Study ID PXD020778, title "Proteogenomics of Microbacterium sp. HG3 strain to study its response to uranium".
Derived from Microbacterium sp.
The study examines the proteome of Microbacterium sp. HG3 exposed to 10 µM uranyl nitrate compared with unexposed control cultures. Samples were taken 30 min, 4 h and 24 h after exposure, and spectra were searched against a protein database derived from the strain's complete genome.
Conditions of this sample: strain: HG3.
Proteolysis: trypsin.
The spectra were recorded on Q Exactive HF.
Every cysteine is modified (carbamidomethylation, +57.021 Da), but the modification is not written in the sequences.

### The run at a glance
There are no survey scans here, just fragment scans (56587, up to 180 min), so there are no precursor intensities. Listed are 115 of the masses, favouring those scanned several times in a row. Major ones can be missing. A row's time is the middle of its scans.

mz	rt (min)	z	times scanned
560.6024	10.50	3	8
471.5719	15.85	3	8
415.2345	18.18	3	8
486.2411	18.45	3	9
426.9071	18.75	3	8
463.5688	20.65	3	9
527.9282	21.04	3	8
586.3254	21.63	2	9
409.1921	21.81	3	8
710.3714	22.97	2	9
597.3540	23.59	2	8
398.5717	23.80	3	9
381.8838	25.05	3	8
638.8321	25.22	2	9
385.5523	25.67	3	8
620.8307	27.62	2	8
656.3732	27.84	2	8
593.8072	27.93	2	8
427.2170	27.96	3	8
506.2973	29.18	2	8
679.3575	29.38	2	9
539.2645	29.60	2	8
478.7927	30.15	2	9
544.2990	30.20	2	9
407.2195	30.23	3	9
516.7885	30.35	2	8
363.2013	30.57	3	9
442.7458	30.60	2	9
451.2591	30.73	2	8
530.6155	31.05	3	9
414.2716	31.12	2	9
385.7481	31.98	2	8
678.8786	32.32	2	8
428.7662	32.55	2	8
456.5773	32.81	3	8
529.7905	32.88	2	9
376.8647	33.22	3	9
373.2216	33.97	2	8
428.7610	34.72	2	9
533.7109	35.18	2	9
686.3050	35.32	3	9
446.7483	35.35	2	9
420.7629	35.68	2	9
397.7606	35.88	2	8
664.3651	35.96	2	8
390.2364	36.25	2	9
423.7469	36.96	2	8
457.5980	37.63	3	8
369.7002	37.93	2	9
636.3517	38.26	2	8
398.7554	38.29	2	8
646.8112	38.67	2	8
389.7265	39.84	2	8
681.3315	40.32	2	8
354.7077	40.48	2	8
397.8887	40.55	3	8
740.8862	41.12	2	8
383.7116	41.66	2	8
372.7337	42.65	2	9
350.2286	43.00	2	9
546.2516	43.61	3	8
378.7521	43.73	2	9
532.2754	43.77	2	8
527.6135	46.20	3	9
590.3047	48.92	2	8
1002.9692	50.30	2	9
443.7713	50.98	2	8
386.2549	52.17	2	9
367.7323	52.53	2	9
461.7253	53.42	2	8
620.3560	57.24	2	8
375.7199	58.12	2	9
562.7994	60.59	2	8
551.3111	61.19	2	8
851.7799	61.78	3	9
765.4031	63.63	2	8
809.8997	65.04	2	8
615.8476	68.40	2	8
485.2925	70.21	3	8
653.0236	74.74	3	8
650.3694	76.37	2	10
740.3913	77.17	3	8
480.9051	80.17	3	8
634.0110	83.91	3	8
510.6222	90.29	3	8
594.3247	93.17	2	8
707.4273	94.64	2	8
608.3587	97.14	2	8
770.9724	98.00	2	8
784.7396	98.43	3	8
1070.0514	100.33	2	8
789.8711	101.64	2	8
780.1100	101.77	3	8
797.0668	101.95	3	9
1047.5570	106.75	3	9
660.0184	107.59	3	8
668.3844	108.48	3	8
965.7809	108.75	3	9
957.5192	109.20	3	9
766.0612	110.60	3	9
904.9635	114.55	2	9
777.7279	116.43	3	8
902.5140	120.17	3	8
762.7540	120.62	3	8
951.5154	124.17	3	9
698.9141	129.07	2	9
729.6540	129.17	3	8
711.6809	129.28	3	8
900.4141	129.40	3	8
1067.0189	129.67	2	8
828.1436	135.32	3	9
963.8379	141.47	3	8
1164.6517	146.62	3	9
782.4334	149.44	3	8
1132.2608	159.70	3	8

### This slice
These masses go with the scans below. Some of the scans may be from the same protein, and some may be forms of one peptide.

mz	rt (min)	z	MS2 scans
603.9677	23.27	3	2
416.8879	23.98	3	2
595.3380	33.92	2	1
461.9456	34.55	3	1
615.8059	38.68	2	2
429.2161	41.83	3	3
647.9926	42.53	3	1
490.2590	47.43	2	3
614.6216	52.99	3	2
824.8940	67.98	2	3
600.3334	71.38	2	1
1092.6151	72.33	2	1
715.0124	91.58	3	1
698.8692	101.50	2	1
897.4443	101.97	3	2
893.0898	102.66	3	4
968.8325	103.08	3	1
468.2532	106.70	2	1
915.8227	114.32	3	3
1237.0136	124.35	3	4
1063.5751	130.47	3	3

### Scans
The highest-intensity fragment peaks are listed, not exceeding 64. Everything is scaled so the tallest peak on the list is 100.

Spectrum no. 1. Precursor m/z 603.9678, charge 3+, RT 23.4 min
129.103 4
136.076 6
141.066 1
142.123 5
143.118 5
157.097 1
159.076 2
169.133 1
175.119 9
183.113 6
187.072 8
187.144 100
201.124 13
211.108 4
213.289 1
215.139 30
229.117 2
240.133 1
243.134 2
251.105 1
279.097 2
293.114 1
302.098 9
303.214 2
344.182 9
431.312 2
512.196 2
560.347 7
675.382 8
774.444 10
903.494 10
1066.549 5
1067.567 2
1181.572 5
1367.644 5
Proposed peptide: TLEVGEDYEVDEKKR
Conf.: confident
Peaks accounted for: 175.12 -> y1, 303.21 -> y2, 431.31 -> y3, 560.35 -> y4, 675.38 -> y5, 774.44 -> y6, 903.49 -> y7, 1066.55 -> y8, 1181.57 -> y9, 1367.64 -> y11, 215.14 -> b2, 344.18 -> b3, 187.14 -> a2, 129.10 -> int(VG-CO), 157.10 -> int(VG), 159.08 -> int(GE-CO), 187.07 -> int(GE), 201.12 -> int(EV-CO), 211.11 -> int(EV-H2O), 229.12 -> int(EV), 243.13 -> int(LE), 251.11 -> int(DY-CO), 279.10 -> int(DY), 293.11 -> int(YE), 302.10 -> int(GED), 136.08 -> imm(Y)

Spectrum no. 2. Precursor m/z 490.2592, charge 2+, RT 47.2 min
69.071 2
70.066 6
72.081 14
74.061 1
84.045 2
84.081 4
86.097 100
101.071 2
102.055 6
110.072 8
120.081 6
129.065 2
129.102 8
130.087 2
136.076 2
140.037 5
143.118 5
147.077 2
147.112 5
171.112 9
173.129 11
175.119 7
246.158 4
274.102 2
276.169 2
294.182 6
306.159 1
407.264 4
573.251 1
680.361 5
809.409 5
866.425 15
Proposed peptide: IGESADLFK
Conf.: confident
Peaks accounted for: 147.11 -> y1, 294.18 -> y2, 407.26 -> y3, 680.36 -> y6, 809.41 -> y7, 866.43 -> y8, 171.11 -> b2, 573.25 -> b6, 129.10 -> y1-H2O, 130.09 -> y1-NH3, 276.17 -> y2-H2O, 143.12 -> a2, 274.10 -> int(GES), 84.05 -> imm(E-H2O), 84.08 -> imm(K-NH3), 86.10 -> imm(L/I), 102.06 -> imm(E), 120.08 -> imm(F)

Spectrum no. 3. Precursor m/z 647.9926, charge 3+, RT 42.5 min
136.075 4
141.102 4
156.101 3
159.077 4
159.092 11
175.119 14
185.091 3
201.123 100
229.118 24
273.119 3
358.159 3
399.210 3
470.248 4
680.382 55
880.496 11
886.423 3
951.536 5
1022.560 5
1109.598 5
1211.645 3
Proposed peptide: unknown
Part of the spectrum fits: DIETTGNTSAASIPLASHR (3+, m/z 647.66): 175.12 -> y1, 229.12 -> b2, 358.16 -> b3, 399.21 -> y3, 470.25 -> y4, 680.38 -> y6, 880.50 -> y8, 951.54 -> y9

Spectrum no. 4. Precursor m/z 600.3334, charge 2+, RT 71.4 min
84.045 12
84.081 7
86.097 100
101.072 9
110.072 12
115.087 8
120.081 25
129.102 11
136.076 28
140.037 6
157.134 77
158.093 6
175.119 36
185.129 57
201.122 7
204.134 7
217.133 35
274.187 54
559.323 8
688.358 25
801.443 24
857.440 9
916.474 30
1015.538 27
Proposed peptide: ALVDIEIGDVR
Conf.: possible
Also possible: AIVDIEIGDVR [possible]
The sequence fits with Ile and with Leu.
Peaks accounted for (best match): 175.12 -> y1, 274.19 -> y2, 559.32 -> y5, 688.36 -> y6, 801.44 -> y7, 916.47 -> y8, 1015.54 -> y9, 185.13 -> b2, 158.09 -> y1-NH3, 157.13 -> a2, 84.05 -> imm(E-H2O), 86.10 -> imm(L/I)

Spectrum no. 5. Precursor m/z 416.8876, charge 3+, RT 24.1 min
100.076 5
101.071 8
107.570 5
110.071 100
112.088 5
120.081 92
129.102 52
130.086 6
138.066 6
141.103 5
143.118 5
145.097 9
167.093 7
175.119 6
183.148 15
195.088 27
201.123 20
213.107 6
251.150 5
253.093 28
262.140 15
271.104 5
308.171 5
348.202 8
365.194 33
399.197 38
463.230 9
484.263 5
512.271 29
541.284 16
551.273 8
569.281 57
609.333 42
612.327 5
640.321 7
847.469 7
Proposed peptide: HGIGFGAPLHDK
Conf.: confident
Peaks accounted for: 262.14 -> y2, 399.20 -> y3, 609.33 -> y5, 195.09 -> b2, 308.17 -> b3, 365.19 -> b4, 512.27 -> b5, 569.28 -> b6, 640.32 -> b7, 129.10 -> y1-H2O, 130.09 -> y1-NH3, 551.27 -> b6-H2O, 167.09 -> a2, 612.33 -> a7, 251.15 -> int(LH), 253.09 -> int(HD), 348.20 -> int(PLH), 463.23 -> int(PLHD), 110.07 -> imm(H), 120.08 -> imm(F)

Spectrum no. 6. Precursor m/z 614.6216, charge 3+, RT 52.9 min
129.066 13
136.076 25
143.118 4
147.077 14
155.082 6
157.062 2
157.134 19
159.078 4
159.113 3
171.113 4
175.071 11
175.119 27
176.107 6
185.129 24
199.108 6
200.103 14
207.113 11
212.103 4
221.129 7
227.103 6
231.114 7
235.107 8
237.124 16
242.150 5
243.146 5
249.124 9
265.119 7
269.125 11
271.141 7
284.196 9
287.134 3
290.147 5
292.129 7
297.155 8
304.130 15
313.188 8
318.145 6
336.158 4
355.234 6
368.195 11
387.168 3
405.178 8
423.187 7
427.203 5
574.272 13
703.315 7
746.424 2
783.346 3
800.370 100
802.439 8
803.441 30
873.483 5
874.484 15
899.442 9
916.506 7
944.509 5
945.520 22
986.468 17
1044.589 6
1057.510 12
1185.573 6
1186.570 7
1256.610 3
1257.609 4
Proposed peptide: SSFTYAGAASVPEFHDR
Conf.: confident
Peaks accounted for: 175.12 -> y1, 290.15 -> y2, 427.20 -> y3, 574.27 -> y4, 703.32 -> y5, 800.37 -> y6, 899.44 -> y7, 986.47 -> y8, 1057.51 -> y9, 1185.57 -> y11, 1256.61 -> y12, 175.07 -> b2, 423.19 -> b4, 783.35 -> y6-NH3, 157.06 -> b2-H2O, 304.13 -> b3-H2O, 405.18 -> b4-H2O, 147.08 -> a2, 129.07 -> int(AG), 159.08 -> int(AS), 199.11 -> int(PE-CO), 200.10 -> int(AGA), 207.11 -> int(SF-CO), 221.13 -> int(FT-CO), 227.10 -> int(PE), 231.11 -> int(FT-H2O), 235.11 -> int(SF), 237.12 -> int(TY-CO), 249.12 -> int(FT), 265.12 -> int(TY), 271.14 -> int(AGAA), 287.13 -> int(GAAS), 292.13 -> int(YAG), 318.15 -> int(SFT-H2O), 336.16 -> int(SFT), 136.08 -> imm(Y), 1186.57 -> y11 isotope

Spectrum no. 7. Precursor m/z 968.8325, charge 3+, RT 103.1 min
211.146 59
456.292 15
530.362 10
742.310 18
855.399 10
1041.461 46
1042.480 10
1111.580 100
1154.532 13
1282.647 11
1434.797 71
Proposed peptide: DAFHAEAIDALQSTPILPGTLGDDAPLR
Conf.: probable
Peaks accounted for: 456.29 -> y4, 1111.58 -> y11, 1434.80 -> y14, 742.31 -> b7, 855.40 -> b8, 1041.46 -> b10, 1154.53 -> b11, 211.15 -> int(PI)

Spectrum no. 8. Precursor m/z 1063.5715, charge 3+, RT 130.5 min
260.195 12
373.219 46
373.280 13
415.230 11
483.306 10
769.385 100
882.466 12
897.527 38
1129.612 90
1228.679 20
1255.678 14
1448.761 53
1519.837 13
Proposed peptide: RLNVPFAVADATALTEAGYVGEDVENILLK
Conf.: probable
Peaks accounted for: 260.20 -> y2, 373.28 -> y3, 1129.61 -> y10, 1228.68 -> y11, 1448.76 -> y13, 483.31 -> b4, 897.53 -> b8, 1255.68 -> b12, 415.23 -> int(VPFA)

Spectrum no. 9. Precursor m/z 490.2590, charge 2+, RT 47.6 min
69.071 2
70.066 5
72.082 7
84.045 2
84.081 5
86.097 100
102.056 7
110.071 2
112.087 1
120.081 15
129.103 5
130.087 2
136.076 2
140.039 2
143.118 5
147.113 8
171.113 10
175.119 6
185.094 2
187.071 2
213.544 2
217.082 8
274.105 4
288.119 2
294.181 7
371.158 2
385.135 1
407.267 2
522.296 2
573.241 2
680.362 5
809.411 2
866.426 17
The same precursor as scan 2 and at about the same time. Shared peaks include that scan's b2, y1, y2, y3, y6, y7 and y8.
Proposed peptide: IGESADLFK
Conf.: confident
Peaks accounted for: 147.11 -> y1, 294.18 -> y2, 407.27 -> y3, 522.30 -> y4, 680.36 -> y6, 809.41 -> y7, 866.43 -> y8, 171.11 -> b2, 129.10 -> y1-H2O, 130.09 -> y1-NH3, 143.12 -> a2, 187.07 -> int(GE), 217.08 -> int(ES), 274.11 -> int(GES), 288.12 -> int(ESA), 84.05 -> imm(E-H2O), 84.08 -> imm(K-NH3), 86.10 -> imm(L/I), 102.06 -> imm(E), 120.08 -> imm(F)

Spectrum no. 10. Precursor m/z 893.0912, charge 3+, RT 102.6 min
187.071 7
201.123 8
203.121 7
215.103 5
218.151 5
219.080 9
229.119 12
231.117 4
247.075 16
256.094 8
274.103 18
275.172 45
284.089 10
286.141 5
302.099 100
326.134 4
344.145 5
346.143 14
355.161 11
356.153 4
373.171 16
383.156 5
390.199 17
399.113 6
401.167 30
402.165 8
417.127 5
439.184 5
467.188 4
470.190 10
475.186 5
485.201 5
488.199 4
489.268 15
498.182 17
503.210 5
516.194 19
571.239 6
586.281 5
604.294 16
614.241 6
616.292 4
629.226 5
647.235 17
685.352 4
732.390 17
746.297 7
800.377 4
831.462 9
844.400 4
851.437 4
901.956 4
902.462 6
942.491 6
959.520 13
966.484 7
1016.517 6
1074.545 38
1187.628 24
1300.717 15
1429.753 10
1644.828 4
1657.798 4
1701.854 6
Proposed peptide: no reliable match

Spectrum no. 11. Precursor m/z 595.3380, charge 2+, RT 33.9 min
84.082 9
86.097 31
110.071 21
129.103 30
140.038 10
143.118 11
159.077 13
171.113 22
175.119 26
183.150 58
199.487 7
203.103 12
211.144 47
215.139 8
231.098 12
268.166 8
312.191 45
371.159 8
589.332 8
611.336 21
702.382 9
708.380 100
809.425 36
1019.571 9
Proposed peptide: AVPLTPPGGPGAR
Conf.: confident
Peaks accounted for: 175.12 -> y1, 611.34 -> y7, 708.38 -> y8, 809.43 -> y9, 1019.57 -> y11, 171.11 -> b2, 268.17 -> b3, 143.12 -> a2, 183.15 -> int(PL-CO), 211.14 -> int(PL), 215.14 -> int(LT), 312.19 -> int(PLT), 86.10 -> imm(L/I)

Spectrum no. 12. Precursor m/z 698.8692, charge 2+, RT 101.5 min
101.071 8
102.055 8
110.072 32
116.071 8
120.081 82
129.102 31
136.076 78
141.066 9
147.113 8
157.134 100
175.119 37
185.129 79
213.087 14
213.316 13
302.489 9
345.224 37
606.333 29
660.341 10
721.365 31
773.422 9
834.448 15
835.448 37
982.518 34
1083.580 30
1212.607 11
Proposed peptide: ALETFLDFVNAR at M+1
Conf.: probable
Peaks accounted for: 175.12 -> y1, 606.33 -> y5, 721.37 -> y6, 834.45 -> y7, 185.13 -> b2, 157.13 -> a2, 102.06 -> imm(E), 120.08 -> imm(F), 835.45 -> y7 isotope

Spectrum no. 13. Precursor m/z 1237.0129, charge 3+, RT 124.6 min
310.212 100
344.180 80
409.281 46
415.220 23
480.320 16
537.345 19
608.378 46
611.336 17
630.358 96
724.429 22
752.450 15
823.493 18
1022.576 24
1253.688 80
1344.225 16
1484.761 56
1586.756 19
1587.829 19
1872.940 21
Proposed peptide: TELAPVLVGAAPLSPADVVAVVRDDAPVQLDAEALAR
Conf.: possible
Peaks accounted for: 630.36 -> y6, 1253.69 -> y12, 1344.23 -> y26++, 344.18 -> b3, 415.22 -> b4, 611.34 -> b6, 724.43 -> b7, 823.49 -> b8, 1022.58 -> b11, 310.21 -> int(PVL), 409.28 -> int(PVLV)

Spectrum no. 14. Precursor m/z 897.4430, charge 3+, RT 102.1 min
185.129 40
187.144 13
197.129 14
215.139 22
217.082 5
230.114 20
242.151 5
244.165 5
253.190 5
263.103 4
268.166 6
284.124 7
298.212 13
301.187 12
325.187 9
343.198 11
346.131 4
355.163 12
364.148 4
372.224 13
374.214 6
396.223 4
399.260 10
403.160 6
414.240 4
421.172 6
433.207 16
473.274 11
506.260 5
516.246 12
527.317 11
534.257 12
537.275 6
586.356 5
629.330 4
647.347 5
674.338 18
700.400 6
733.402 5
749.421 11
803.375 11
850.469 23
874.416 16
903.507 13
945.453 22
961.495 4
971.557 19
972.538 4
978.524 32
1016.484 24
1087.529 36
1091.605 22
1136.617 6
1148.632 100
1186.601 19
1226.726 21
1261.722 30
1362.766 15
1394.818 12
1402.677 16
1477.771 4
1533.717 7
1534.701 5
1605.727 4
Proposed peptide: LALTQLTDETAMSEVAAAAEHYAQR
Conf.: confident
Peaks accounted for: 374.21 -> y3, 537.28 -> y4, 674.34 -> y5, 803.38 -> y6, 874.42 -> y7, 945.45 -> y8, 1016.48 -> y9, 1087.53 -> y10, 1186.60 -> y11, 1402.68 -> y13, 1533.72 -> y14, 185.13 -> b2, 298.21 -> b3, 399.26 -> b4, 527.32 -> b5, 242.15 -> int(VAA), 325.19 -> int(LTQ-H2O), 343.20 -> int(LTQ)
Probable second peptide in the scan: IGFDTLGLQTYLTAGPK (2+, m/z 897.99): 244.17 -> y2, 301.19 -> y3, 372.22 -> y4, 433.21 -> b4, 473.27 -> y5, 534.26 -> b5, 586.36 -> y6, 749.42 -> y7, 850.47 -> y8, 978.52 -> y9, 1091.61 -> y10, 1148.63 -> y11, 1261.72 -> y12, 1362.77 -> y13

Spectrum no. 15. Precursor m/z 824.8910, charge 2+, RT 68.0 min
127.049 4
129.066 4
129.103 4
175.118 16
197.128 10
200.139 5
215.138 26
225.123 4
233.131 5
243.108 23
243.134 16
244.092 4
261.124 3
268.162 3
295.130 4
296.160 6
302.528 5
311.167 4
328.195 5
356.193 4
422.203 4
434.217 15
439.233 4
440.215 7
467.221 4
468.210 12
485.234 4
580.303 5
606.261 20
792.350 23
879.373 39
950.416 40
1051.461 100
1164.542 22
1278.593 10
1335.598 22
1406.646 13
Proposed peptide: ELAGNITASWGDQMR
Conf.: confident
Peaks accounted for: 175.12 -> y1, 434.22 -> y3, 606.26 -> y5, 792.35 -> y6, 879.37 -> y7, 950.42 -> y8, 1051.46 -> y9, 1164.54 -> y10, 1278.59 -> y11, 1335.60 -> y12, 1406.65 -> y13, 243.13 -> b2, 485.23 -> b5, 225.12 -> b2-H2O, 296.16 -> b3-H2O, 467.22 -> b5-H2O, 468.21 -> b5-NH3, 580.30 -> b6-H2O, 215.14 -> a2, 129.07 -> int(AG), 243.11 -> int(AGN), 244.09 -> int(DQ), 356.19 -> int(LAGN)

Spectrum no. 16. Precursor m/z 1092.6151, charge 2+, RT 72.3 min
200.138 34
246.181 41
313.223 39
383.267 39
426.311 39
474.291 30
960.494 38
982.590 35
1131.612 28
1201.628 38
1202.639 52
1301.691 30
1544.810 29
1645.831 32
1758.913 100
Proposed peptide: no reliable match

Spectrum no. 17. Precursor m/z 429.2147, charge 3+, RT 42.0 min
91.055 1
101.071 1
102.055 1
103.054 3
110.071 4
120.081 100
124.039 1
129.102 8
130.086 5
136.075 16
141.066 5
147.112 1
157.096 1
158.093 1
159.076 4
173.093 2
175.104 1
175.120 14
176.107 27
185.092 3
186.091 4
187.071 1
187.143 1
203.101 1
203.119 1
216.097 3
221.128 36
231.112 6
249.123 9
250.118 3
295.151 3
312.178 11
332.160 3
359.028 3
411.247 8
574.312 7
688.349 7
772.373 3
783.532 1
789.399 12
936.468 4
Proposed peptide: FTTFTNYVHR
Conf.: confident
Peaks accounted for: 175.12 -> y1, 312.18 -> y2, 411.25 -> y3, 574.31 -> y4, 688.35 -> y5, 789.40 -> y6, 936.47 -> y7, 249.12 -> b2, 158.09 -> y1-NH3, 295.15 -> y2-NH3, 772.37 -> y6-NH3, 231.11 -> b2-H2O, 332.16 -> b3-H2O, 221.13 -> a2, 185.09 -> int(TT-H2O), 203.10 -> int(TT), 216.10 -> int(TN), 110.07 -> imm(H), 120.08 -> imm(F), 136.08 -> imm(Y)

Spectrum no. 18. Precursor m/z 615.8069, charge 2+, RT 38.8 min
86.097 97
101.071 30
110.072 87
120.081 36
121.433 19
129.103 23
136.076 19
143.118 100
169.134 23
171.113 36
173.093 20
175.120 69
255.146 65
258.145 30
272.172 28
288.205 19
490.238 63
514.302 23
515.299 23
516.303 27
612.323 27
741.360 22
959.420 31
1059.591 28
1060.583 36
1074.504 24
Proposed peptide: RAFDEGPWPR
Conf.: confident
Peaks accounted for: 175.12 -> y1, 272.17 -> y2, 612.32 -> y5, 741.36 -> y6, 1074.50 -> y9, 490.24 -> b4, 959.42 -> b8, 255.15 -> y2-NH3, 120.08 -> imm(F)

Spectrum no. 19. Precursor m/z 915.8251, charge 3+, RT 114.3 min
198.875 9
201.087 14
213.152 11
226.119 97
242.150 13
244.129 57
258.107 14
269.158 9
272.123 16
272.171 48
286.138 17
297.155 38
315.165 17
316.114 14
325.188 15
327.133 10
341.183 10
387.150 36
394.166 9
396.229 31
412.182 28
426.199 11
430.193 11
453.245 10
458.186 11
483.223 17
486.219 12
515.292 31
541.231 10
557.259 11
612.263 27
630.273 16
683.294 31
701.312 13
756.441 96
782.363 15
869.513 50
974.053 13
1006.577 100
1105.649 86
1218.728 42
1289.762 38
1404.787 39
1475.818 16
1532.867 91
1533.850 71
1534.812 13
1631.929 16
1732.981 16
Proposed peptide: GSVADAEAVAAATVGADAIVHLGALGSVPR
Conf.: confident
Peaks accounted for: 272.17 -> y2, 515.29 -> y5, 756.44 -> y8, 869.51 -> y9, 1006.58 -> y10, 1105.65 -> y11, 1218.73 -> y12, 1289.76 -> y13, 1404.79 -> y14, 1475.82 -> y15, 1532.87 -> y16, 1631.93 -> y17, 1732.98 -> y18, 244.13 -> b3, 315.17 -> b4, 430.19 -> b5, 630.27 -> b7, 701.31 -> b8, 226.12 -> b3-H2O, 297.16 -> b4-H2O, 412.18 -> b5-H2O, 483.22 -> b6-H2O, 612.26 -> b7-H2O, 683.29 -> b8-H2O, 782.36 -> b9-H2O, 201.09 -> int(AE), 242.15 -> int(AVA), 258.11 -> int(ADA), 272.12 -> int(AEA), 286.14 -> int(VAD), 316.11 -> int(DAE), 341.18 -> int(GSVP), 387.15 -> int(ADAE)

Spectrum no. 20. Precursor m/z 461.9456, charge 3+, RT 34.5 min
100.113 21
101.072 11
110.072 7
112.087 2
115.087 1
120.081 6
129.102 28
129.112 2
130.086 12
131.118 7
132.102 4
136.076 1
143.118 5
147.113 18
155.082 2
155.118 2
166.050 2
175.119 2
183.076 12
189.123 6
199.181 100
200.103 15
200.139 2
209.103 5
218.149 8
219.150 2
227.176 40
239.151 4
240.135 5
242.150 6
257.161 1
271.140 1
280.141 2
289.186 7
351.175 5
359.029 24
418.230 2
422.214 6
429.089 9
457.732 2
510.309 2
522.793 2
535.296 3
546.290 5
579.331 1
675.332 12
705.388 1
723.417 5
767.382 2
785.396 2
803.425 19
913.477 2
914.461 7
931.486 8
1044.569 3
Proposed peptide: LLLLQKEQEAAK
Conf.: confident
Peaks accounted for: 147.11 -> y1, 218.15 -> y2, 289.19 -> y3, 418.23 -> y4, 546.29 -> y5, 675.33 -> y6, 803.43 -> y7, 931.49 -> y8, 1044.57 -> y9, 522.79 -> y9++, 579.33 -> y10++, 227.18 -> b2, 129.10 -> y1-H2O, 130.09 -> y1-NH3, 200.14 -> y2-H2O, 913.48 -> y8-H2O, 914.46 -> y8-NH3, 457.73 -> y8-NH3++, 199.18 -> a2, 242.15 -> int(LQ), 257.16 -> int(QK), 101.07 -> imm(Q)

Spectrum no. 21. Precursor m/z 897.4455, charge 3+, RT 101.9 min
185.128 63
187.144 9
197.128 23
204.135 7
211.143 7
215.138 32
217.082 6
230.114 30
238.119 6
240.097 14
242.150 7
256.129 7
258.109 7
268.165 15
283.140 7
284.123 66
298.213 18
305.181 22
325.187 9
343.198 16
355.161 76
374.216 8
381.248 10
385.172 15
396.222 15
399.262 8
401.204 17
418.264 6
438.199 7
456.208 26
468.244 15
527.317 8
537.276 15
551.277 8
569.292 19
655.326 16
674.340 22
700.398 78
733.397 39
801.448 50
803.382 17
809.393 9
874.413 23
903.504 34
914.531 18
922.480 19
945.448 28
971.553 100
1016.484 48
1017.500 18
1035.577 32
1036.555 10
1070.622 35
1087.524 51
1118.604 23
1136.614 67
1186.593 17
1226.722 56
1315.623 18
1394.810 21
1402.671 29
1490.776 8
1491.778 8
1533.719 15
The same precursor as scan 14 and at about the same time. The peaks in common include scan 14's y6, y7, y8, y9, y10, y11, y13 and y14.
Proposed peptide: LALTQLTDETAMSEVAAAAEHYAQR
Conf.: confident
Peaks accounted for: 374.22 -> y3, 537.28 -> y4, 674.34 -> y5, 803.38 -> y6, 874.41 -> y7, 945.45 -> y8, 1016.48 -> y9, 1087.52 -> y10, 1186.59 -> y11, 1315.62 -> y12, 1402.67 -> y13, 1533.72 -> y14, 185.13 -> b2, 298.21 -> b3, 399.26 -> b4, 527.32 -> b5, 381.25 -> b4-H2O, 242.15 -> int(VAA), 325.19 -> int(LTQ-H2O), 343.20 -> int(LTQ)

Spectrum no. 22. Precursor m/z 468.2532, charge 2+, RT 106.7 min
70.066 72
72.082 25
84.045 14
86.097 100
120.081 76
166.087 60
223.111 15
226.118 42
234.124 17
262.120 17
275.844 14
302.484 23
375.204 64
Proposed peptide: NFLIPQGF
Conf.: probable
Peaks accounted for: 166.09 -> y1, 223.11 -> y2, 262.12 -> b2, 375.20 -> b3, 234.12 -> a2, 226.12 -> int(PQ), 70.07 -> imm(P), 84.05 -> imm(Q-NH3), 86.10 -> imm(L/I), 120.08 -> imm(F)

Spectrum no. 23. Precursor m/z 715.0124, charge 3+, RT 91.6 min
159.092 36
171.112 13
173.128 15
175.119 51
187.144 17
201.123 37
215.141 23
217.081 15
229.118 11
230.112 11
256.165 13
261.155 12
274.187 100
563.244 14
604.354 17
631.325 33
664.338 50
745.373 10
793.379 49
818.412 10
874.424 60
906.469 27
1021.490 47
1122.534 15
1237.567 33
Proposed peptide: RLMTEWGFTDLEFQDVR
Conf.: confident
Peaks accounted for: 175.12 -> y1, 274.19 -> y2, 664.34 -> y5, 793.38 -> y6, 906.47 -> y7, 201.12 -> b3++, 631.33 -> b5, 874.42 -> b7, 1021.49 -> b8, 1122.53 -> b9, 1237.57 -> b10, 217.08 -> int(TD), 229.12 -> int(DL), 159.09 -> imm(W)

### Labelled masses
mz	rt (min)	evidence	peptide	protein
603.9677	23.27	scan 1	TLEVGEDYEVDEKKR	-
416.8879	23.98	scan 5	HGIGFGAPLHDK	clpX
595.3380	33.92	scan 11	AVPLTPPGGPGAR	-
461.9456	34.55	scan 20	LLLLQKEQEAAK	prfB
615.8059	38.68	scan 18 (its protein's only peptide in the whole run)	RAFDEGPWPR	Betaine-aldehyde dehydrogenase (A0A147EW87) (rests on one peptide)
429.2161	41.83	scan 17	FTTFTNYVHR	-
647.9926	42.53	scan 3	unknown	-
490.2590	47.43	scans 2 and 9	IGESADLFK	clpX
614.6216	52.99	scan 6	SSFTYAGAASVPEFHDR	-
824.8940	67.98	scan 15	ELAGNITASWGDQMR	prfB
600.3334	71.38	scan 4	ALVDIEIGDVR (I or L uncertain)	-
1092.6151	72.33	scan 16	unknown	-
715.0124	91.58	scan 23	RLMTEWGFTDLEFQDVR	-
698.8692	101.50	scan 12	ALETFLDFVNAR at M+1	-
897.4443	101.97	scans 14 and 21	LALTQLTDETAMSEVAAAAEHYAQR	-
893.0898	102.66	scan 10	unknown	-
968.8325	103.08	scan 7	DAFHAEAIDALQSTPILPGTLGDDAPLR	-
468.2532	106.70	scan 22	NFLIPQGF	rplI
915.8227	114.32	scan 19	GSVADAEAVAAATVGADAIVHLGALGSVPR	-
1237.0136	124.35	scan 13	TELAPVLVGAAPLSPADVVAVVRDDAPVQLDAEALAR (uncertain)	-
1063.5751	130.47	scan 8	RLNVPFAVADATALTEAGYVGEDVENILLK	clpX

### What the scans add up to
- Scans 2, 5, 8 and 9: 3 peptides of ATP-dependent Clp protease ATP-binding subunit ClpX (clpX, A0ACD4B9Y7, Microbacterium maritypicum). These scans cover residues 4-12, 141-170 and 271-282 of its 422 residues.
- Scans 15 and 20: 2 peptides of Peptide chain release factor 2 (prfB, A0ACD4BA32, Microbacterium maritypicum). These scans cover residues 294-305 and 308-322 of its 369 residues.